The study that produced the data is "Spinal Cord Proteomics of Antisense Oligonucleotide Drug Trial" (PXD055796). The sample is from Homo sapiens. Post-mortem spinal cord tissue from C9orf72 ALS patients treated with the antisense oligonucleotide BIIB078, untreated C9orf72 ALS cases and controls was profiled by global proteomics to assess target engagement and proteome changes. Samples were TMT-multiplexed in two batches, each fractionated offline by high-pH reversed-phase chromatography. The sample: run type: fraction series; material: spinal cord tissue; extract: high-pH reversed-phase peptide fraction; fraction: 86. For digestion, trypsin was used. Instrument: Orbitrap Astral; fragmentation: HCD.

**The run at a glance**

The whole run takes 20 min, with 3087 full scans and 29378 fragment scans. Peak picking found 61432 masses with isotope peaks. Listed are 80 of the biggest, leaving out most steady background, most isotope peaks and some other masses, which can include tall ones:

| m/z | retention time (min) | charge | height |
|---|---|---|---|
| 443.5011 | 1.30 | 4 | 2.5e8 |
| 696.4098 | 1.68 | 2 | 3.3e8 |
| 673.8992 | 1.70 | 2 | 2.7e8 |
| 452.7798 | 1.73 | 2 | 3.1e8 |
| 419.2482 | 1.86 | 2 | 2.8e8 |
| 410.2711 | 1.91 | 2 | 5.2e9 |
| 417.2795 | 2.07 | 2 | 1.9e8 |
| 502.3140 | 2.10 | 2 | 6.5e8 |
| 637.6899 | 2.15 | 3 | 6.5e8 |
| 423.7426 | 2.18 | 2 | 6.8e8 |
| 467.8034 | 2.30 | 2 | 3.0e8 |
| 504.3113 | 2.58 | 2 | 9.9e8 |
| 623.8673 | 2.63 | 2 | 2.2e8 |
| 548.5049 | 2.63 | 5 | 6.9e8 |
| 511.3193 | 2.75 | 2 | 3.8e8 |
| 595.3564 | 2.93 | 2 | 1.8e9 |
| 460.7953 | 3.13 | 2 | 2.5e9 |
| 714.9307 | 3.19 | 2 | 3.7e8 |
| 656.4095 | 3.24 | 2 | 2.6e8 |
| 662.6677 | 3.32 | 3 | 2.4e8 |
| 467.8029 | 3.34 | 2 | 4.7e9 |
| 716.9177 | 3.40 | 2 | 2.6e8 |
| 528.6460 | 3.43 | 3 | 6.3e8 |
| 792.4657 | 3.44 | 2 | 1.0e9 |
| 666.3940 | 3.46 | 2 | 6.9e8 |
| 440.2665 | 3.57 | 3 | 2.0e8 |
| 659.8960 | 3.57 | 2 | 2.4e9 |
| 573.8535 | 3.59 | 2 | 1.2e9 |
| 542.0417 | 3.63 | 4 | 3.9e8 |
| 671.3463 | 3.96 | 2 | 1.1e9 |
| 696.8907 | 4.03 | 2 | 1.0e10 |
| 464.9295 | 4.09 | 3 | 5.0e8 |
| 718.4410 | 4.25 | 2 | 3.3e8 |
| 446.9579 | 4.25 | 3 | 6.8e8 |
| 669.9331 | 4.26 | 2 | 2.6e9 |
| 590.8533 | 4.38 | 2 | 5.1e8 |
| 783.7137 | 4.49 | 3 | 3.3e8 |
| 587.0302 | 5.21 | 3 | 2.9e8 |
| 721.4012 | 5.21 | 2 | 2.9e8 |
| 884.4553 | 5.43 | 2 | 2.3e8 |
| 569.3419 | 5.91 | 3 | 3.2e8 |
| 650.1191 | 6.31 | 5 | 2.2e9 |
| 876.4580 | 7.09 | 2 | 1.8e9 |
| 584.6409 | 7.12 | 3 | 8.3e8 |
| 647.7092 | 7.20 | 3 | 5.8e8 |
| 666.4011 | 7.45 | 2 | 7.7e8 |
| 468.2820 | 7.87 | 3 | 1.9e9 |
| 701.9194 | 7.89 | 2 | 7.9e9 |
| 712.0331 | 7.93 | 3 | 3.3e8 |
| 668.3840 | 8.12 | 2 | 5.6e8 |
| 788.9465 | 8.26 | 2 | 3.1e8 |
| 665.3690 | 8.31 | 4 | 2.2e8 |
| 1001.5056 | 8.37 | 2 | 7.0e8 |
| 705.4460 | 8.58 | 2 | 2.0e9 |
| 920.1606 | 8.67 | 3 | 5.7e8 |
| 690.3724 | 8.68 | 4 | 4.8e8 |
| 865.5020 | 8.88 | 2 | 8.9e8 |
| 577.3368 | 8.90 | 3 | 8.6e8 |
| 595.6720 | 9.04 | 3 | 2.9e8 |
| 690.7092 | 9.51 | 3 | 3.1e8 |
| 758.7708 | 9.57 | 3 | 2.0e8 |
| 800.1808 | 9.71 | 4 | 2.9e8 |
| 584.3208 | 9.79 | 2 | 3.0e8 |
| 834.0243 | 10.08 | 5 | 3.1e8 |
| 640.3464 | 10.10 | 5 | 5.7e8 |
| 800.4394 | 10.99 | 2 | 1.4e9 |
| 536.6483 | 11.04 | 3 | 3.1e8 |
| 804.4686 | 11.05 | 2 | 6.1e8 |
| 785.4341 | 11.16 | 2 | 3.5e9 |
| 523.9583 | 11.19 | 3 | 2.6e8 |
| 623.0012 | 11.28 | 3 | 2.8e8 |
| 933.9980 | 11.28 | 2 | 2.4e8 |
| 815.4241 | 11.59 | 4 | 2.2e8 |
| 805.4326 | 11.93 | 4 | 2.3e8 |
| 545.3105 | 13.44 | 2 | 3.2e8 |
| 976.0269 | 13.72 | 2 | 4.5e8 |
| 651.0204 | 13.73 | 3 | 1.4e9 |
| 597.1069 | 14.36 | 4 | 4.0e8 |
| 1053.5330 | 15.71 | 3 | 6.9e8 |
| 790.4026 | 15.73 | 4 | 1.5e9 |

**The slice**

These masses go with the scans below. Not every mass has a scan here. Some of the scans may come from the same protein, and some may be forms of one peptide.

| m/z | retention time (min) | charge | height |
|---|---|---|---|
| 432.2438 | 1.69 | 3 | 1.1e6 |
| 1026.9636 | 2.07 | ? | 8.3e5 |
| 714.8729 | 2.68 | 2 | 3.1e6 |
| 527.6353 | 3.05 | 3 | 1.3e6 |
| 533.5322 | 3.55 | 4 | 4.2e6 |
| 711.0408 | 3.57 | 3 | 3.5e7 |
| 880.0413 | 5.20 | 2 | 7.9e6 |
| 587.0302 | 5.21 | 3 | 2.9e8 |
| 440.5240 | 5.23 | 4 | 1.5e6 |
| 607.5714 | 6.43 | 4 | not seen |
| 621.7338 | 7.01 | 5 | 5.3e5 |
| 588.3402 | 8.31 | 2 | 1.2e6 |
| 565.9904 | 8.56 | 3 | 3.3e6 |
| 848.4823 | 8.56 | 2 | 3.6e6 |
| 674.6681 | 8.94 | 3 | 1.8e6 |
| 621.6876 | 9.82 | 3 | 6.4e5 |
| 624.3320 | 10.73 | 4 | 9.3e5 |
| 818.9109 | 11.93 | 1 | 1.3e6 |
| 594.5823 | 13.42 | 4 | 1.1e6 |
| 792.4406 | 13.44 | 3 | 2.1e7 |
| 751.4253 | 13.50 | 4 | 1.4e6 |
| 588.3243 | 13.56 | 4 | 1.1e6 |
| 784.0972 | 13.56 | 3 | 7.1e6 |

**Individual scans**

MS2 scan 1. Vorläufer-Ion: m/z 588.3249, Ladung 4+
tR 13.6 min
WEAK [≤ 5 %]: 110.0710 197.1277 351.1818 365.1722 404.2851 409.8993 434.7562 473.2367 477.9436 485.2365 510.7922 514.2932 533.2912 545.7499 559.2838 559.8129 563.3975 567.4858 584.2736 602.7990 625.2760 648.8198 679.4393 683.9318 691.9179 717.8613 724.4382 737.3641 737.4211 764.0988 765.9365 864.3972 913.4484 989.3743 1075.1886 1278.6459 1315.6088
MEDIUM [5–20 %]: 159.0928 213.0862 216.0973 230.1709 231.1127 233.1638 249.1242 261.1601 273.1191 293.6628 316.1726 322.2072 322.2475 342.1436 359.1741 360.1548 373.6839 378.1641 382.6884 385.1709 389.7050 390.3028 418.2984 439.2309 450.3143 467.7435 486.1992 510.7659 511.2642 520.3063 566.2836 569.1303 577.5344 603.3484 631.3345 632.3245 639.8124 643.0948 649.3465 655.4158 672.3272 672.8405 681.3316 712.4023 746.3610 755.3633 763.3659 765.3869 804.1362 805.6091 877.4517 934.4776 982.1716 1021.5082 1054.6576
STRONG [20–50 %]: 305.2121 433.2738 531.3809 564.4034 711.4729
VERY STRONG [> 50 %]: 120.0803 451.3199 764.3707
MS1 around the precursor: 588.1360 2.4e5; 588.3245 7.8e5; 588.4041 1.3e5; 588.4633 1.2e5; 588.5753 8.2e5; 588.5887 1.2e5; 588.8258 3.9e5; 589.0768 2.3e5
Putative peptide: (+304.21)-QSEDLGSQFTEIFIK(+304.21)
Probability correct: 0.99
Source protein: General vesicular transport factor p115 (USO1, O60763)
Annotated peaks: 120.0803 -> imm(F) | 216.0973 -> internal SQ | 231.1127 -> internal FT-H2O | 233.1638 -> internal IF-CO | 249.1242 -> internal FT | 261.1601 -> internal IF | 273.1191 -> internal GSQ | 305.2121 -> tag ion | 360.1548 -> internal FTE-H2O | 378.1641 -> internal FTE | 433.2738 -> b(1) | 451.3199 -> y(1) | 520.3063 -> b(2) | 564.4034 -> y(2) | 631.3345 -> b(3)-H2O | 632.3245 -> b(3)-NH3 | 649.3465 -> b(3) | 711.4729 -> y(3) | 737.4211 -> y(10) 2+ | 746.3610 -> b(4)-H2O | 764.3707 -> b(4) | 877.4517 -> b(5) | 934.4776 -> b(6) | 1021.5082 -> b(7) | 1054.6576 -> y(6) | 1278.6459 -> b(9)-H2O

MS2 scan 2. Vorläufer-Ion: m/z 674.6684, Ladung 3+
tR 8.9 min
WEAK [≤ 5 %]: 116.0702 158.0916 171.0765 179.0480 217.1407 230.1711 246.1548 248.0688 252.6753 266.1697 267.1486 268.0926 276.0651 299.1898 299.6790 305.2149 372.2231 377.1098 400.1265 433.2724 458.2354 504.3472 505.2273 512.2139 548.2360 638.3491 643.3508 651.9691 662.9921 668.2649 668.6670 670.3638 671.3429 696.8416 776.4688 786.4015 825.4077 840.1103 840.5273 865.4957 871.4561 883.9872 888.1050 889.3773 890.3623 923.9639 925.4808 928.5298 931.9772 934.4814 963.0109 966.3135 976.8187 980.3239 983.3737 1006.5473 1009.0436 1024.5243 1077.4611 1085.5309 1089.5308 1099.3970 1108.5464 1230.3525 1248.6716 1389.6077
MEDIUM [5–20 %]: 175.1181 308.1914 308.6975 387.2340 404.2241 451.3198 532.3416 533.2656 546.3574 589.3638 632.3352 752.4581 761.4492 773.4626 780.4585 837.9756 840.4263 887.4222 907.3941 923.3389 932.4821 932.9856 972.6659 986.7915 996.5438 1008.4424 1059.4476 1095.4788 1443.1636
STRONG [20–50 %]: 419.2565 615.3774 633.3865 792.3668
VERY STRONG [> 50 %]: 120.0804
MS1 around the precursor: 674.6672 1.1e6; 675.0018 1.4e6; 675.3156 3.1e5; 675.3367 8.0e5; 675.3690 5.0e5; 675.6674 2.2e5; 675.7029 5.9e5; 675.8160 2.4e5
Putative peptide: (+304.21)-NITFFSTN(+0.98)C(+57.02)VEGTAR
Probability correct: 0.99
Source protein: Sodium/potassium-transporting ATPase subunit alpha-3 (ATP1A3, P13637)
Annotated peaks: 120.0804 -> imm(F) | 158.0916 -> y(1)-NH3 | 175.1181 -> y(1) | 246.1548 -> y(2) | 248.0688 -> internal N(+0.98)C(+57.02)-CO | 276.0651 -> internal N(+0.98)C(+57.02) | 305.2149 -> tag ion | 377.1098 -> internal TN(+0.98)C(+57.02) | 404.2241 -> y(4) | 419.2565 -> b(1) | 504.3472 -> a(2) | 532.3416 -> b(2) | 533.2656 -> y(5) | 548.2360 -> y(10) 2+ | 615.3774 -> b(3)-H2O | 632.3352 -> y(6) | 633.3865 -> b(3) | 668.6670 -> parent-H2O 3+ | 752.4581 -> a(4) | 780.4585 -> b(4) | 792.3668 -> y(7) | 889.3773 -> y(8)-H2O | 890.3623 -> y(8)-NH3 | 907.3941 -> y(8) | 996.5438 -> b(6)-H2O | 1008.4424 -> y(9) | 1077.4611 -> y(10)-H2O | 1095.4788 -> y(10) | 1389.6077 -> y(12)

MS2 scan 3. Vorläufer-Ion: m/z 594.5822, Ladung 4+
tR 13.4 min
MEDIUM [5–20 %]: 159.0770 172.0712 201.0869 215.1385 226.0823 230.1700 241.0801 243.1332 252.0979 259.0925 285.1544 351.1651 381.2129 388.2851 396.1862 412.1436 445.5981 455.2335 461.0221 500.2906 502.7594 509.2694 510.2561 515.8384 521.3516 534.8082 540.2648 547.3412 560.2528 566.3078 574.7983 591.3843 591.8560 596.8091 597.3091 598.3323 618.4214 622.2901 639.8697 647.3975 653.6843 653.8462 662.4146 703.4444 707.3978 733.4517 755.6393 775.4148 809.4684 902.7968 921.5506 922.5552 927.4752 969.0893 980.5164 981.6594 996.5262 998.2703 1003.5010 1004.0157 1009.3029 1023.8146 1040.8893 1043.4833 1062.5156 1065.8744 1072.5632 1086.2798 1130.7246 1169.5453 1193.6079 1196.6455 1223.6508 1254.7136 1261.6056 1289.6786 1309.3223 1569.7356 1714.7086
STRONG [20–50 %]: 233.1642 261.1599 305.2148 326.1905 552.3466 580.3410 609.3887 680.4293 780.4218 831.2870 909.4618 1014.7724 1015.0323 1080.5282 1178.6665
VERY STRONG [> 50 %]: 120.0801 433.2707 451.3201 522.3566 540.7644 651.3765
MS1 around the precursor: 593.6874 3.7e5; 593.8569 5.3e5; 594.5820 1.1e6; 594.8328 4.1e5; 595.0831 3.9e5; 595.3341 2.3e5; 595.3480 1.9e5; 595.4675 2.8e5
Putative peptide: (+304.21)-QFAEENGLLFLEASAK(+304.21)
Probability correct: 0.99
Source protein: Ras-related protein Rab-14 (RAB14, P61106)
Annotated peaks: 120.0801 -> imm(F) | 159.0770 -> internal AS | 172.0712 -> internal NG | 201.0869 -> internal AE | 215.1385 -> internal LE-CO | 233.1642 -> internal LF-CO | 241.0801 -> internal EE-H2O | 243.1332 -> internal LE | 259.0925 -> internal EE | 261.1599 -> internal LF | 285.1544 -> internal NGL | 305.2148 -> tag ion | 433.2707 -> b(1) | 451.3201 -> y(1) | 522.3566 -> y(2) | 552.3466 -> a(2) | 580.3410 -> b(2) | 591.3843 -> y(3)-H2O | 591.8560 -> y(8) 2+ | 609.3887 -> y(3) | 651.3765 -> b(3) | 662.4146 -> y(4)-H2O | 680.4293 -> y(4) | 780.4218 -> b(4) | 809.4684 -> y(5) | 909.4618 -> b(5) | 922.5552 -> y(6) | 1062.5156 -> b(7)-H2O | 1080.5282 -> b(7) | 1193.6079 -> b(8) | 1289.6786 -> b(9)-NH3

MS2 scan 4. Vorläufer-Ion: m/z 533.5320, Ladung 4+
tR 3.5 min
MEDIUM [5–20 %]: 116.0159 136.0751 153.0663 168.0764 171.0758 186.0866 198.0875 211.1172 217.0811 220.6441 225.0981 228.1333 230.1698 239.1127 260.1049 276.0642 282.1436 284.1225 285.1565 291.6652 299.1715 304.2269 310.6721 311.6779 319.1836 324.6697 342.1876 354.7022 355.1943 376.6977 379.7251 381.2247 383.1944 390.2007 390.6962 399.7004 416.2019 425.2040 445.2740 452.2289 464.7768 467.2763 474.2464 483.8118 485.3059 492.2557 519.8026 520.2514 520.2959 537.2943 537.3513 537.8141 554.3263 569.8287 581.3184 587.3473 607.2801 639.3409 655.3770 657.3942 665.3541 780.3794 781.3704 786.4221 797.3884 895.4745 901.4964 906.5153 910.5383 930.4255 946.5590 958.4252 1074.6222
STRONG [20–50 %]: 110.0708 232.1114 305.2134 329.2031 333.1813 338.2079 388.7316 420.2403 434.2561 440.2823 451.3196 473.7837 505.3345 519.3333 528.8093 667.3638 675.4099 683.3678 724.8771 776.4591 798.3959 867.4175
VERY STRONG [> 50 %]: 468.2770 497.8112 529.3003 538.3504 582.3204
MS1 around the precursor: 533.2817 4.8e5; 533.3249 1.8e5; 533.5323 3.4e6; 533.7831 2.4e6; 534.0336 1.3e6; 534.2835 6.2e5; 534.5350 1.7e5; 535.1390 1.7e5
Putative peptide: (+304.21)-YNTDC(+57.02)VQGLTHSK(+304.21)
Probability correct: 0.99
Source protein: Sodium/potassium-transporting ATPase subunit alpha-3 (ATP1A3, P13637)
Annotated peaks: 110.0708 -> imm(H) | 136.0751 -> imm(Y) | 186.0866 -> internal QG | 211.1172 -> internal TH-CO | 217.0811 -> internal TD | 225.0981 -> internal HS | 228.1333 -> internal VQ | 232.1114 -> internal C(+57.02)V-CO | 239.1127 -> internal TH | 260.1049 -> internal C(+57.02)V | 276.0642 -> internal DC(+57.02) | 285.1565 -> internal VQG | 299.1715 -> internal QGL | 305.2134 -> tag ion | 329.2031 -> y(3)-H2O 2+ | 338.2079 -> y(3) 2+ | 379.7251 -> y(4)-H2O 2+ | 388.7316 -> y(4) 2+ | 440.2823 -> a(1) | 445.2740 -> y(5) 2+ | 451.3196 -> y(1) | 464.7768 -> y(6)-H2O 2+ | 468.2770 -> b(1) | 473.7837 -> y(6) 2+ | 528.8093 -> y(7)-H2O 2+ | 529.3003 -> y(7)-NH3 2+ | 537.8141 -> y(7) 2+ | 538.3504 -> y(2) | 554.3263 -> a(2) | 582.3204 -> b(2) | 587.3473 -> y(8) 2+ | 655.3770 -> a(3) | 657.3942 -> y(3)-H2O | 665.3541 -> b(3)-H2O | 667.3638 -> y(9) 2+ | 675.4099 -> y(3) | 683.3678 -> b(3) | 724.8771 -> y(10) 2+ | 776.4591 -> y(4) | 780.3794 -> b(4)-H2O | 781.3704 -> b(4)-NH3 | 797.3884 -> b(11) 2+ | 798.3959 -> b(4) | 930.4255 -> a(5) | 946.5590 -> y(6) | 958.4252 -> b(5) | 1074.6222 -> y(7)

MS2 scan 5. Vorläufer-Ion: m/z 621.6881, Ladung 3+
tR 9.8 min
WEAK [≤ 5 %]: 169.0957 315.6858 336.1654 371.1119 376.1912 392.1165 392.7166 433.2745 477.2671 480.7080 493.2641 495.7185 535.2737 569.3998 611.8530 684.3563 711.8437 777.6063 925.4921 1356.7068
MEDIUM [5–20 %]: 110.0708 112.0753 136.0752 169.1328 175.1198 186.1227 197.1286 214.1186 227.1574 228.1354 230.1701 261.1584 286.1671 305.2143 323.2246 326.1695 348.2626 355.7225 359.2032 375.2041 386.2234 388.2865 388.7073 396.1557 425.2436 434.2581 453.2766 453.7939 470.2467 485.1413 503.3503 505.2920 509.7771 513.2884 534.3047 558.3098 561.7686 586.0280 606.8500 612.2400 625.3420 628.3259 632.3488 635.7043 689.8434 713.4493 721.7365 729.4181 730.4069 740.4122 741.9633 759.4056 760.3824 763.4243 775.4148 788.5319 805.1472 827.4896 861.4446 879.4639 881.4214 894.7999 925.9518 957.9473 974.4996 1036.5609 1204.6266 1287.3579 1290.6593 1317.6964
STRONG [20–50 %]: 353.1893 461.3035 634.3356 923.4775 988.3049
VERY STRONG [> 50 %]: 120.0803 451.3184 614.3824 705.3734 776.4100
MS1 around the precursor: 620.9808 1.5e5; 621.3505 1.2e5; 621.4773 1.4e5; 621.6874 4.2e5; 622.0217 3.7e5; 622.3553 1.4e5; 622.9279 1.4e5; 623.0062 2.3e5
Putative peptide: (+304.21)-EAEAAFLNVYK(+304.21)
Probability correct: 0.99
Source protein: Homeobox protein cut-like 1 (CUX1, P39880)
Annotated peaks: 120.0803 -> imm(F) | 136.0752 -> imm(Y) | 186.1227 -> internal NV-CO | 214.1186 -> internal NV | 228.1354 -> internal LN | 261.1584 -> internal FL | 305.2143 -> tag ion | 375.2041 -> internal FLN | 434.2581 -> b(1) | 451.3184 -> y(1) | 477.2671 -> y(10) 3+ | 505.2920 -> b(2) | 606.8500 -> y(8)-NH3 2+ | 614.3824 -> y(2) | 634.3356 -> b(3) | 705.3734 -> b(4) | 713.4493 -> y(3) | 776.4100 -> b(5) | 827.4896 -> y(4) | 923.4775 -> b(6) | 1036.5609 -> b(7)

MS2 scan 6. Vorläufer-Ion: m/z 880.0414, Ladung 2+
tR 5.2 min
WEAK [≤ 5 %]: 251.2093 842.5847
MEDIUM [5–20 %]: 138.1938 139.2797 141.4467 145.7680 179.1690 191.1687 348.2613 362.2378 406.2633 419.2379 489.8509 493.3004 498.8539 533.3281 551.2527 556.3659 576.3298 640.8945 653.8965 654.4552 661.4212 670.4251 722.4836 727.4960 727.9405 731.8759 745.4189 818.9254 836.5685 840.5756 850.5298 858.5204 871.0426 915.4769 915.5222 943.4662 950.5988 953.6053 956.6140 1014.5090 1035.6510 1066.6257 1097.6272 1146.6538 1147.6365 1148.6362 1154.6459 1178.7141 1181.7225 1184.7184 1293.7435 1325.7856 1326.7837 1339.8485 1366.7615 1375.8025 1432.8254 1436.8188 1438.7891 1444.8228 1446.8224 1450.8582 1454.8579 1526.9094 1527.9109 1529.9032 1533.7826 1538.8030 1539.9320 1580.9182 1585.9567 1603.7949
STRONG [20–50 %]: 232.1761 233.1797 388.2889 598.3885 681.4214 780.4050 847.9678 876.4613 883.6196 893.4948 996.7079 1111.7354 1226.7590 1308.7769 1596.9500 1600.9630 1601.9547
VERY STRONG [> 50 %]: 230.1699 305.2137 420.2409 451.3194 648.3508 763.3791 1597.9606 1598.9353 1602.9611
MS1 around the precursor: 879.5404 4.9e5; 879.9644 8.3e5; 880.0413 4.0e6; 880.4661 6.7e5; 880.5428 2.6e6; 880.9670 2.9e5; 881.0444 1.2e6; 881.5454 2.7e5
Putative peptide: (+304.21)-DLDDLK(+304.21)K(+304.21)
Probability correct: 0.99
Source protein: Sodium/potassium-transporting ATPase subunit alpha-3 (ATP1A3, P13637)
Annotated peaks: 305.2137 -> tag ion | 420.2409 -> b(1) | 451.3194 -> y(1) | 533.3281 -> b(2) | 556.3659 -> y(4) 2+ | 648.3508 -> b(3) | 661.4212 -> y(6)-H2O 2+ | 670.4251 -> y(6) 2+ | 763.3791 -> b(4) | 871.0426 -> parent-H2O 2+ | 876.4613 -> b(5) | 883.6196 -> y(2) | 996.7079 -> y(3) | 1111.7354 -> y(4) | 1226.7590 -> y(5) | 1308.7769 -> b(6) | 1339.8485 -> y(6)
Probably co-isolated: (+304.21)-TSTADYAM(+15.99)FK(+304.21)/2 at m/z 879.96, with 598.3885 -> y(2) | 745.4189 -> y(3) | 780.4050 -> b(5) | 943.4662 -> b(6) | 1014.5090 -> b(7)

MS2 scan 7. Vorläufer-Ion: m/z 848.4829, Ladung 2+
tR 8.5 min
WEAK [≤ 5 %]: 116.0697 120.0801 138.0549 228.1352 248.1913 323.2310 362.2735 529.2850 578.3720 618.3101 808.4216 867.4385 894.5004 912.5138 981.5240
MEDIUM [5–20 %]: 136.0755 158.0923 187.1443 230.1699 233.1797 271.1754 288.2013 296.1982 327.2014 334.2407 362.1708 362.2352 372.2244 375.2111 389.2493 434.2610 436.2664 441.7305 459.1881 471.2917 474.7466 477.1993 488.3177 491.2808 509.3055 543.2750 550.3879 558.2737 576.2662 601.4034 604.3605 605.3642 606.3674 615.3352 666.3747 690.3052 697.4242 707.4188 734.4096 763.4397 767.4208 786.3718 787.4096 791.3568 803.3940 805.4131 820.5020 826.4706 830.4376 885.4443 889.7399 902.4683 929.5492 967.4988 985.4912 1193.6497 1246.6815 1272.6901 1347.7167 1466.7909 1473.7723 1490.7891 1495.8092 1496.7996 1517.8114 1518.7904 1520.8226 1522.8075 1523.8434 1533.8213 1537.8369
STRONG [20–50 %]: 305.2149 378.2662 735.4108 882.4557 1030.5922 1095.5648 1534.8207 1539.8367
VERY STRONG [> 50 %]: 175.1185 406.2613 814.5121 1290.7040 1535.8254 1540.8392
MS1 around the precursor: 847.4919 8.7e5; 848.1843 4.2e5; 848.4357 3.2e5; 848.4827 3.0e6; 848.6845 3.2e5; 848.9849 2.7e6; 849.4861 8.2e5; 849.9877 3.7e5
Putative peptide: (+304.21)-TPYTDVNIVTIR
Probability correct: 0.99
Source protein: Isocitrate dehydrogenase [NAD] subunit alpha, mitochondrial (IDH3A, P50213)
Annotated peaks: 136.0755 -> imm(Y) | 158.0923 -> y(1)-NH3 | 175.1185 -> y(1) | 228.1352 -> internal NI | 271.1754 -> y(2)-NH3 | 288.2013 -> y(2) | 305.2149 -> tag ion | 327.2014 -> internal VNI | 362.1708 -> internal PYT | 372.2244 -> y(3)-NH3 | 378.2662 -> a(1) | 389.2493 -> y(3) | 406.2613 -> b(1) | 471.2917 -> y(4)-NH3 | 477.1993 -> internal PYTD | 488.3177 -> y(4) | 576.2662 -> internal PYTDV | 601.4034 -> y(5) | 666.3747 -> b(3) | 690.3052 -> internal PYTDVN | 697.4242 -> y(6)-H2O | 767.4208 -> b(4) | 814.5121 -> y(7) | 882.4557 -> b(5) | 912.5138 -> y(8)-NH3 | 929.5492 -> y(8) | 981.5240 -> b(6) | 1030.5922 -> y(9) | 1095.5648 -> b(7) | 1193.6497 -> y(10) | 1272.6901 -> y(11)-H2O | 1290.7040 -> y(11)

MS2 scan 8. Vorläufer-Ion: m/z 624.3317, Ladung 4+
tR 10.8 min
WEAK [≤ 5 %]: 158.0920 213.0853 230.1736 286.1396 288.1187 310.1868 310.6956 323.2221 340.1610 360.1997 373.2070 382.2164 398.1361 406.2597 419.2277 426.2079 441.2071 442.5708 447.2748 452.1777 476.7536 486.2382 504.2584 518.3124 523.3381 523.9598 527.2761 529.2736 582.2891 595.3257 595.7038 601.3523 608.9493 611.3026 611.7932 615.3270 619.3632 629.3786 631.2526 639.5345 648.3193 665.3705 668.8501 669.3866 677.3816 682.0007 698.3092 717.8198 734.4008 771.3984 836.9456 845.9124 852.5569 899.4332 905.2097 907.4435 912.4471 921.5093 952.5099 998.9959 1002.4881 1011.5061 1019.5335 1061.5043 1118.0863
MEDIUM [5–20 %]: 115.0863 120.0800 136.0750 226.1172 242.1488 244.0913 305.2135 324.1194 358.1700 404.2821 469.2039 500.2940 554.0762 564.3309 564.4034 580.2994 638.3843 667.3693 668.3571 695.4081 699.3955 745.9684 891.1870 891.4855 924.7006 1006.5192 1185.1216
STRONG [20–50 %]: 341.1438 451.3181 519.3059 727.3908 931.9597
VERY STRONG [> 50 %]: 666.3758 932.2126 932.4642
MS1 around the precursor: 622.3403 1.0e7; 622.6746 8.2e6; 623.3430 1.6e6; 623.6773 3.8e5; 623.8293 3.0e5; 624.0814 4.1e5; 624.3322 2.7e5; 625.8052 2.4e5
Putative peptide: (+304.21)-TTGYPQTEGLLGDC(+57.02)MLK(+304.21) selected as M+2
Probability correct: 0.85
Not ruled out: something unlisted (0.15)
Source protein: Endophilin-A3 (SH3GL3, Q99963)
Annotated peaks: 136.0750 -> imm(Y) | 305.2135 -> tag ion | 406.2597 -> b(1) | 451.3181 -> y(1) | 476.7536 -> y(5)-H2O 2+ | 564.3309 -> b(3) | 564.4034 -> y(2) | 699.3955 -> a(4) | 727.3908 -> b(4) | 952.5099 -> b(6)

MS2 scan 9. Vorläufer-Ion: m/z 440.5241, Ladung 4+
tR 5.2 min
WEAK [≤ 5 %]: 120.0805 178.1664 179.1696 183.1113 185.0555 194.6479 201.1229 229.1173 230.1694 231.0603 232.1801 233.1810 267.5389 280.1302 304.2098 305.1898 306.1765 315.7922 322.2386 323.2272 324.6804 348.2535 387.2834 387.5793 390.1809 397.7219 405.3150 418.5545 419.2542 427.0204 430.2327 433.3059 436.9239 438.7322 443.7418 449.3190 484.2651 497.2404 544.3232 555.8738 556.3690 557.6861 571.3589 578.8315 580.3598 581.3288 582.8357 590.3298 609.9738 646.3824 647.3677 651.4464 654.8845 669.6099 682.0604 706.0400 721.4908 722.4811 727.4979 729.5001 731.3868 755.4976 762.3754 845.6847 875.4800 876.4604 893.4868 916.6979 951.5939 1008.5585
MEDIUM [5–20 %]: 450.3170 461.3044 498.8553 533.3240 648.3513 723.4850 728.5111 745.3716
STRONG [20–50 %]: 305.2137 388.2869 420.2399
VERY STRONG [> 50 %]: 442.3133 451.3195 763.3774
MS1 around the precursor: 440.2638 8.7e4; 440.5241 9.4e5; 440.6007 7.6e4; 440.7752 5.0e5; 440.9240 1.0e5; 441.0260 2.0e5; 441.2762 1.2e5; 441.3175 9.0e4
The same neutral mass as scan 6, in a different charge state and at about the same time. Recurring here: that scan's b(1), b(2), b(3), b(4), b(5), y(1) and y(4) 2+.
Putative peptide: (+304.21)-DLDDLK(+304.21)K(+304.21)
Probability correct: 0.99
Source protein: Sodium/potassium-transporting ATPase subunit alpha-3 (ATP1A3, P13637)
Annotated peaks: 201.1229 -> internal LD-CO | 229.1173 -> internal LD | 231.0603 -> internal DD | 305.2137 -> tag ion | 420.2399 -> b(1) | 433.3059 -> y(1)-H2O | 442.3133 -> y(2) 2+ | 451.3195 -> y(1) | 498.8553 -> y(3) 2+ | 533.3240 -> b(2) | 556.3690 -> y(4) 2+ | 648.3513 -> b(3) | 654.8845 -> b(6) 2+ | 745.3716 -> b(4)-H2O | 763.3774 -> b(4) | 876.4604 -> b(5)

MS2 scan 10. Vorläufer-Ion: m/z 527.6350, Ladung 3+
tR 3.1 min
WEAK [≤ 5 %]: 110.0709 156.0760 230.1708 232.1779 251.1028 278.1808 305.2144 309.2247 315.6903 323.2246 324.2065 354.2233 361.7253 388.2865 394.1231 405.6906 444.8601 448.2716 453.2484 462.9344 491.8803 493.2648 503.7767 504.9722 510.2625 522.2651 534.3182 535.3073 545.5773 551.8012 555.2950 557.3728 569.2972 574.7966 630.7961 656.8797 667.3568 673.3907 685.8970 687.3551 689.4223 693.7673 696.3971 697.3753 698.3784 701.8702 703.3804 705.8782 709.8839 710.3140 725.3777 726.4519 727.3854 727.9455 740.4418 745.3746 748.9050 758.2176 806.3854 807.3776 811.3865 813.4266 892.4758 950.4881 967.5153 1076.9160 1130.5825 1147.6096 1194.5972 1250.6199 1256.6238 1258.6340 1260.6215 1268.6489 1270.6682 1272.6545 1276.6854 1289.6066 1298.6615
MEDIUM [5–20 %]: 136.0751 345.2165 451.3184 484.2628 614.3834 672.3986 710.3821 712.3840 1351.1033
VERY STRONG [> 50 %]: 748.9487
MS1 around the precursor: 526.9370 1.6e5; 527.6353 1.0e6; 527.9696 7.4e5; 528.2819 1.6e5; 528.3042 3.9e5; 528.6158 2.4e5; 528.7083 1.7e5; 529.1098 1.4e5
Putative peptide: (+304.21)-RLDYDYK(+304.21)
Probability correct: 0.55
Not ruled out: something unlisted (0.45)
Source protein: Endophilin-A3 (SH3GL3, Q99963), if the peptide is right
Annotated peaks: 136.0751 -> imm(Y) | 305.2144 -> tag ion | 345.2165 -> b(3) 2+ | 394.1231 -> internal DYD | 451.3184 -> y(1) | 484.2628 -> b(5) 2+ | 557.3728 -> b(2)-NH3 | 614.3834 -> y(2) | 672.3986 -> b(3)-NH3 | 689.4223 -> b(3) | 712.3840 -> y(3)-NH3 | 892.4758 -> y(4) | 950.4881 -> b(5)-NH3 | 967.5153 -> b(5) | 1130.5825 -> b(6)

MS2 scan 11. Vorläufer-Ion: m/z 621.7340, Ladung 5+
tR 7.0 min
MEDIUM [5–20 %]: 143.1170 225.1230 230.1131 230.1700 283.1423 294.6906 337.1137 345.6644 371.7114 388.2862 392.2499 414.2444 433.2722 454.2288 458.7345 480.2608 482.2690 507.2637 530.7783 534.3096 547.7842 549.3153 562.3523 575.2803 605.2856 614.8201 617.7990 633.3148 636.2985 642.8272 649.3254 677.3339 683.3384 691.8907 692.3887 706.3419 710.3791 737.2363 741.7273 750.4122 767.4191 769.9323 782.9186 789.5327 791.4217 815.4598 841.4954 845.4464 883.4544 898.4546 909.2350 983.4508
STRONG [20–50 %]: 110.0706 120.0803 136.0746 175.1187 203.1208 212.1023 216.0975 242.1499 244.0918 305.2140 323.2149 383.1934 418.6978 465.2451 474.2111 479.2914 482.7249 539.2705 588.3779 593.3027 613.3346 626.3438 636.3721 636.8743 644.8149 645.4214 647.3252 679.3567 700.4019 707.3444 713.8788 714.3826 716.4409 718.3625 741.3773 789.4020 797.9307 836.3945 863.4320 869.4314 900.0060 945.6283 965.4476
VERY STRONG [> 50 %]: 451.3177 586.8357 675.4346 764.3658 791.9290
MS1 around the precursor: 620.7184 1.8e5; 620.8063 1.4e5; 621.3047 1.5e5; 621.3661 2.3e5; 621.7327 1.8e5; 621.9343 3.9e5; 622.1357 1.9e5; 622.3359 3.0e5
Putative peptide: (+304.21)-C(+57.02)QNEQLQTAVTQQVSQIQQHK(+304.21)
Probability correct: 0.99
Source protein: General vesicular transport factor p115 (USO1, O60763)
Annotated peaks: 110.0706 -> imm(H) | 294.6906 -> y(2) 2+ | 305.2140 -> tag ion | 451.3177 -> y(1) | 465.2451 -> b(1) | 479.2914 -> y(5) 2+ | 507.2637 -> internal IQQH | 586.8357 -> y(7) 2+ | 588.3779 -> y(2) | 593.3027 -> b(2) | 636.3721 -> y(8) 2+ | 636.8743 -> y(8) 2+ isotope | 679.3567 -> a(3) | 691.8907 -> y(9)-NH3 2+ | 692.3887 -> y(9)-NH3 2+ isotope | 700.4019 -> y(9) 2+ | 707.3444 -> b(3) | 716.4409 -> y(3) | 836.3945 -> b(4) | 900.0060 -> y(13) 2+

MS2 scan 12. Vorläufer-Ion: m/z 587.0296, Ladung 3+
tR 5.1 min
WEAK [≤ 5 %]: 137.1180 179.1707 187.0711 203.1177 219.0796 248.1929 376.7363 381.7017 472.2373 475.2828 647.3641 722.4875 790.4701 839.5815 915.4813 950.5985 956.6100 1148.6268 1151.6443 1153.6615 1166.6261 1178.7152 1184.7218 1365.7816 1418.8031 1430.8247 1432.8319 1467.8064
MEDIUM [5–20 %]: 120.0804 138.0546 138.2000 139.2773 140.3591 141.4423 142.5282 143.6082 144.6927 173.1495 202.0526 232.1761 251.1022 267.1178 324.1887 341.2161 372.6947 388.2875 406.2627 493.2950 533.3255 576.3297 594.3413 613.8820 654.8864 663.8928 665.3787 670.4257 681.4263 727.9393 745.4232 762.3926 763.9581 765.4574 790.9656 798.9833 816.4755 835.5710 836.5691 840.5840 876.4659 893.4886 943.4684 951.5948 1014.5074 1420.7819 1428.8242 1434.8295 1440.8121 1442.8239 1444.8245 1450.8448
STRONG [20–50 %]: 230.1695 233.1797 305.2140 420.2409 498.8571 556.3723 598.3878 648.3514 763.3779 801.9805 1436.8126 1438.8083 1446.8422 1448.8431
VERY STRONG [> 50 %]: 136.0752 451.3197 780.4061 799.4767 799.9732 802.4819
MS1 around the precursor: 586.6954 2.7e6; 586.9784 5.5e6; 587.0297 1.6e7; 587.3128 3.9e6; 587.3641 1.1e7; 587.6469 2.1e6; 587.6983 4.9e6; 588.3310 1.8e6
Same neutral mass as scan 9, at another charge and at about the same time. Recurring here: that scan's b(2), b(3), b(4), b(5), b(6) 2+, y(1), y(3) 2+ and y(4) 2+.
Putative peptide: (+304.21)-DLDDLK(+304.21)K(+304.21)
Probability correct: 0.99
Source protein: Sodium/potassium-transporting ATPase subunit alpha-3 (ATP1A3, P13637)
Annotated peaks: 305.2140 -> tag ion | 420.2409 -> b(1) | 451.3197 -> y(1) | 498.8571 -> y(3) 2+ | 533.3255 -> b(2) | 556.3723 -> y(4) 2+ | 613.8820 -> y(5) 2+ | 648.3514 -> b(3) | 654.8864 -> b(6) 2+ | 670.4257 -> y(6) 2+ | 763.3779 -> b(4) | 876.4659 -> b(5)

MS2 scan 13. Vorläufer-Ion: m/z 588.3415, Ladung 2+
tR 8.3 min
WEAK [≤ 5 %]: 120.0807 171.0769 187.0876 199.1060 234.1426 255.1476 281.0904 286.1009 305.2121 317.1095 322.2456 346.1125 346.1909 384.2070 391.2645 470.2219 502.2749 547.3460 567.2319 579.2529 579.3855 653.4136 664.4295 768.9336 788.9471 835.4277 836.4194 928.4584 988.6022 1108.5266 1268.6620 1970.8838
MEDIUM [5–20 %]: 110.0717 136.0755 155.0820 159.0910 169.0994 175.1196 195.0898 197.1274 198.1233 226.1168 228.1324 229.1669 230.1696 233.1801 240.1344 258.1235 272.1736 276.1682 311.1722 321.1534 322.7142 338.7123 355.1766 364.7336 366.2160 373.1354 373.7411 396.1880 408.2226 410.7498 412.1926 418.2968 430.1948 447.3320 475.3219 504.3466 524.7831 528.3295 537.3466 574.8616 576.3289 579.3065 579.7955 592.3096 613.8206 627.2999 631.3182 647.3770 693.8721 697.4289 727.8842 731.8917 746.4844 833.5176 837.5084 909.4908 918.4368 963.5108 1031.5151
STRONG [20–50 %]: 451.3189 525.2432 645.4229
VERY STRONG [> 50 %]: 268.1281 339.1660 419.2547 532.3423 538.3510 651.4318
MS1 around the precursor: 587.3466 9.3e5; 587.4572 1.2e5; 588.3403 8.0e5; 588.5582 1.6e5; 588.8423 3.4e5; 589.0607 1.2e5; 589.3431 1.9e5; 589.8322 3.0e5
Putative peptide: (+42.01)-AGPAWISK(+304.21)
Probability correct: 0.65
Not ruled out: something unlisted (0.35)
Source protein: Isocitrate dehydrogenase [NAD] subunit alpha, mitochondrial (IDH3A, P50213), if the peptide is right
Annotated peaks: 155.0820 -> internal GP | 159.0910 -> imm(W) | 171.0769 -> b(2) | 226.1168 -> internal GPA | 240.1344 -> a(3) | 258.1235 -> internal AW | 268.1281 -> b(3) | 305.2121 -> tag ion | 311.1722 -> a(4) | 321.1534 -> b(4)-H2O | 339.1660 -> b(4) | 355.1766 -> internal PAW | 410.7498 -> y(4)-NH3 2+ | 419.2547 -> y(4) 2+ | 451.3189 -> y(1) | 525.2432 -> b(5) | 538.3510 -> y(2) | 651.4318 -> y(3) | 837.5084 -> y(4)

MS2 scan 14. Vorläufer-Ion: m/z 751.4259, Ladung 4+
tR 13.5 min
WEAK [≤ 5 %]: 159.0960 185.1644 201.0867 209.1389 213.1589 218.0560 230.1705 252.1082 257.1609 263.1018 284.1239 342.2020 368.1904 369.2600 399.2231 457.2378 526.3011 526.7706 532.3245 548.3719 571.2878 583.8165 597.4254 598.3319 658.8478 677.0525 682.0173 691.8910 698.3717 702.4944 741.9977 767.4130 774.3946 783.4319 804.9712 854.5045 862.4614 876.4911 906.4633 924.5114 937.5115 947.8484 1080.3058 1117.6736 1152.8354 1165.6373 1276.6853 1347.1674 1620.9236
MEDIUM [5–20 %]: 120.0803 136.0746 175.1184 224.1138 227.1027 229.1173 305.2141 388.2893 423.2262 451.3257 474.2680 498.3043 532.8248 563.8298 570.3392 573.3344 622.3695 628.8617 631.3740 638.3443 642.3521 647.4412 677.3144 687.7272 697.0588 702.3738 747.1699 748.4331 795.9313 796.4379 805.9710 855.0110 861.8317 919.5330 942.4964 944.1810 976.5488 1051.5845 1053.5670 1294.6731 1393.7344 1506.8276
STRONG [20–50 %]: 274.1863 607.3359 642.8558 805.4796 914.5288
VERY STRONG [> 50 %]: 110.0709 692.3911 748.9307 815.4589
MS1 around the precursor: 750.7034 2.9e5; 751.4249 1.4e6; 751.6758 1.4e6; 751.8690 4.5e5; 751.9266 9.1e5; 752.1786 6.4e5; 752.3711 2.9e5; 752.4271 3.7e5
Putative peptide: (+304.21)-K(+304.21)EEMSAVLLVENHVLEVAEVR
Probability correct: 0.99
Source protein: Spectrin beta chain, non-erythrocytic 4 (SPTBN4, Q9H254)
Annotated peaks: 110.0709 -> imm(H) | 175.1184 -> y(1) | 185.1644 -> internal VL-CO | 201.0867 -> internal AE | 213.1589 -> internal VL | 224.1138 -> internal NH-CO | 229.1173 -> internal VE | 252.1082 -> internal NH | 257.1609 -> y(2)-NH3 | 274.1863 -> y(2) | 305.2141 -> tag ion | 342.2020 -> internal LVE | 369.2600 -> b(1) 2+ | 399.2231 -> y(7)-H2O 2+ | 457.2378 -> y(4)-NH3 | 474.2680 -> y(4) | 498.3043 -> b(3) 2+ | 526.3011 -> y(9) 2+ | 563.8298 -> b(4) 2+ | 573.3344 -> y(5) | 598.3319 -> b(5)-H2O 2+ | 607.3359 -> b(5) 2+ | 642.8558 -> b(6) 2+ | 692.3911 -> b(7) 2+ | 697.0588 -> b(13) 3+ | 702.3738 -> y(6) | 747.1699 -> parent-NH3 4+ | 748.9307 -> b(8) 2+ | 805.4796 -> b(9) 2+ | 815.4589 -> y(7) | 855.0110 -> b(10) 2+ | 914.5288 -> y(8) | 919.5330 -> b(11) 2+ | 976.5488 -> b(12) 2+ | 1051.5845 -> y(9) | 1165.6373 -> y(10) | 1294.6731 -> y(11) | 1393.7344 -> y(12) | 1506.8276 -> y(13)

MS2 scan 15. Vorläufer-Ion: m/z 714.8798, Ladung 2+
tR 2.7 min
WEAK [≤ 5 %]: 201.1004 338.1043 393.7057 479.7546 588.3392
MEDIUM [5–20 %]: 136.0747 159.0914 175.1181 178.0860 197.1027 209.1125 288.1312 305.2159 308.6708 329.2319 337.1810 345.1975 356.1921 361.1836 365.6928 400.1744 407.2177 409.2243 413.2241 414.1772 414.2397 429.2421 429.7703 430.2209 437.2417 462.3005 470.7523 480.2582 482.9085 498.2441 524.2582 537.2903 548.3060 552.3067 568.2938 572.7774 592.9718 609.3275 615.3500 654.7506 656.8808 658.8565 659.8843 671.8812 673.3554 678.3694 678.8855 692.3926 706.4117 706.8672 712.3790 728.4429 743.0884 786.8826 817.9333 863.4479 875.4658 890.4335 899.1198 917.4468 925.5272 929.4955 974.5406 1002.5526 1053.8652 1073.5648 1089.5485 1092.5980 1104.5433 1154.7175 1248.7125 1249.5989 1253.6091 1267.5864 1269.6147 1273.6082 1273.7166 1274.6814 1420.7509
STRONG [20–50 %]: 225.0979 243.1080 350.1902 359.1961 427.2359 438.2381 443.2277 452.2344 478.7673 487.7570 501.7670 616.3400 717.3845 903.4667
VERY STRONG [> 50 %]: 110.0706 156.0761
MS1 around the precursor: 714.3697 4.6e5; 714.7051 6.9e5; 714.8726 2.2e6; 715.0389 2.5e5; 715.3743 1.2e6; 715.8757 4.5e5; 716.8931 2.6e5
Putative peptide: (+304.21)-SSHTWVALSH
Probability correct: 0.99
Source protein: Sodium/potassium-transporting ATPase subunit alpha-3 (ATP1A3, P13637)
Annotated peaks: 110.0706 -> imm(H) | 156.0761 -> y(1) | 159.0914 -> imm(W) | 225.0979 -> y(2)-H2O | 243.1080 -> y(2) | 305.2159 -> tag ion | 356.1921 -> y(3) | 407.2177 -> y(7) 2+ | 409.2243 -> y(4)-H2O | 427.2359 -> y(4) | 443.2277 -> b(5)-H2O 2+ | 452.2344 -> b(5) 2+ | 501.7670 -> b(6) 2+ | 524.2582 -> internal HTWV | 537.2903 -> b(7) 2+ | 588.3392 -> a(3) | 616.3400 -> b(3) | 712.3790 -> y(6) | 717.3845 -> b(4) | 875.4658 -> a(5) | 903.4667 -> b(5) | 974.5406 -> a(6) | 1002.5526 -> b(6) | 1073.5648 -> b(7)

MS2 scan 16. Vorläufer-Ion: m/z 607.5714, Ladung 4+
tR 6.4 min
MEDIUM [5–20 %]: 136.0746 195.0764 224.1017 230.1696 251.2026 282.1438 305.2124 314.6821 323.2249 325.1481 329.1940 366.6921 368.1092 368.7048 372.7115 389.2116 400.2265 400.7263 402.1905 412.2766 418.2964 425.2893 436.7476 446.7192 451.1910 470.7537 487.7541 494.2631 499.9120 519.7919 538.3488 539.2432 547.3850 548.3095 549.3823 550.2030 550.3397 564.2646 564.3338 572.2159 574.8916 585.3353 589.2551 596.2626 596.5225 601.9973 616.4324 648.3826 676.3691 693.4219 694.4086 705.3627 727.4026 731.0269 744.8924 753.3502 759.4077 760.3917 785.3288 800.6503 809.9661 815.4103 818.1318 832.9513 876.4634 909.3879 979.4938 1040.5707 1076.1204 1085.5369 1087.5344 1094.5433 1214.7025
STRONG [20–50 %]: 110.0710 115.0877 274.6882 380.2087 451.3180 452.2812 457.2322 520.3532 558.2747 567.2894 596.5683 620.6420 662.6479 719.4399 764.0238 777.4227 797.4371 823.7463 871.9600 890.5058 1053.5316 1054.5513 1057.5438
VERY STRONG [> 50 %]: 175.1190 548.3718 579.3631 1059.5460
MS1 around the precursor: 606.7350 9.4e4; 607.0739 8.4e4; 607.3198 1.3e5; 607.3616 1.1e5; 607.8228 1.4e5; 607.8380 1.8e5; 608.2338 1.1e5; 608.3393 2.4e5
Putative peptide: (+304.21)-WGQTLPTTSSTDEGNPK(+304.21)
Probability correct: 0.90
Source protein: Spectrin beta chain, non-erythrocytic 4 (SPTBN4, Q9H254)
Annotated peaks: 274.6882 -> y(2) 2+ | 305.2124 -> tag ion | 451.3180 -> y(1) | 548.3095 -> b(2) | 548.3718 -> y(2) | 567.2894 -> y(8)-H2O 2+ | 648.3826 -> a(3) | 676.3691 -> b(3) | 719.4399 -> y(4) | 759.4077 -> b(4)-H2O | 760.3917 -> b(4)-NH3 | 777.4227 -> b(4) | 876.4634 -> y(14) 2+ | 890.5058 -> b(5)

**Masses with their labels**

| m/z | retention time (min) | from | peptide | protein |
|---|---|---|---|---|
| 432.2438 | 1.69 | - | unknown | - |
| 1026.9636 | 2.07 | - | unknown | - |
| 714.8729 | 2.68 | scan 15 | (+304.21)-SSHTWVALSH | ATP1A3 |
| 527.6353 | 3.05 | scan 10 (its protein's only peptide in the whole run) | (+304.21)-RLDYDYK(+304.21) (uncertain) | SH3GL3, if the peptide is right (rests on one peptide) |
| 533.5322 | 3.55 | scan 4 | (+304.21)-YNTDC(+57.02)VQGLTHSK(+304.21) | ATP1A3 |
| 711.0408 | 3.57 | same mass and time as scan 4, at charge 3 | (+304.21)-YNTDC(+57.02)VQGLTHSK(+304.21) | ATP1A3 |
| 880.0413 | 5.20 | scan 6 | (+304.21)-DLDDLK(+304.21)K(+304.21) | ATP1A3 |
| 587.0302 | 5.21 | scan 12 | (+304.21)-DLDDLK(+304.21)K(+304.21) | ATP1A3 |
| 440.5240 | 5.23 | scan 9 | (+304.21)-DLDDLK(+304.21)K(+304.21) | ATP1A3 |
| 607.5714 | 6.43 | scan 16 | (+304.21)-WGQTLPTTSSTDEGNPK(+304.21) | SPTBN4 |
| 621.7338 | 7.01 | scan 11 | (+304.21)-C(+57.02)QNEQLQTAVTQQVSQIQQHK(+304.21) | USO1 |
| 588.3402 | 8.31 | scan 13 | (+42.01)-AGPAWISK(+304.21) (uncertain) | IDH3A, if the peptide is right |
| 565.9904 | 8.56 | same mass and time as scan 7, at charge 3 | (+304.21)-TPYTDVNIVTIR | IDH3A |
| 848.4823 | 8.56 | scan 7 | (+304.21)-TPYTDVNIVTIR | IDH3A |
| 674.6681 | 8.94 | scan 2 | (+304.21)-NITFFSTN(+0.98)C(+57.02)VEGTAR | ATP1A3 |
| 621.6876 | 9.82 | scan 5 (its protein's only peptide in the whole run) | (+304.21)-EAEAAFLNVYK(+304.21) | CUX1 (rests on one peptide) |
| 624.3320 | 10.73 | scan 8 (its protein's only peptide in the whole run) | (+304.21)-TTGYPQTEGLLGDC(+57.02)MLK(+304.21) selected as M+2 | SH3GL3 (rests on one peptide) |
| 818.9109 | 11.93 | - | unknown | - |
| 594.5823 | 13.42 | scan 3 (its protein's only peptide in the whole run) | (+304.21)-QFAEENGLLFLEASAK(+304.21) | RAB14 (rests on one peptide) |
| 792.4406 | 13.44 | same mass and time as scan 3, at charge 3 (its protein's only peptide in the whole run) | (+304.21)-QFAEENGLLFLEASAK(+304.21) | RAB14 (rests on one peptide) |
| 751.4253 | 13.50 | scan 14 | (+304.21)-K(+304.21)EEMSAVLLVENHVLEVAEVR | SPTBN4 |
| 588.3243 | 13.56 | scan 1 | (+304.21)-QSEDLGSQFTEIFIK(+304.21) | USO1 |
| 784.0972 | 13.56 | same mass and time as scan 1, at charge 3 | (+304.21)-QSEDLGSQFTEIFIK(+304.21) | USO1 |

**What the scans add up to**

- Scans 1 and 11: 2 peptides of General vesicular transport factor p115 (USO1, O60763). These scans cover residues 105-119 and 678-698 of its 962 residues.
- Scans 2, 4, 6, 9, 12 and 15: 4 peptides of Sodium/potassium-transporting ATPase subunit alpha-3 (ATP1A3, P13637). These scans cover residues 21-27, 45-57, 231-245 and 404-413 of its 1013 residues.
- Scans 14 and 16: 2 peptides of Spectrin beta chain, non-erythrocytic 4 (SPTBN4, Q9H254). These scans cover residues 980-1000 and 2535-2551 of its 2564 residues.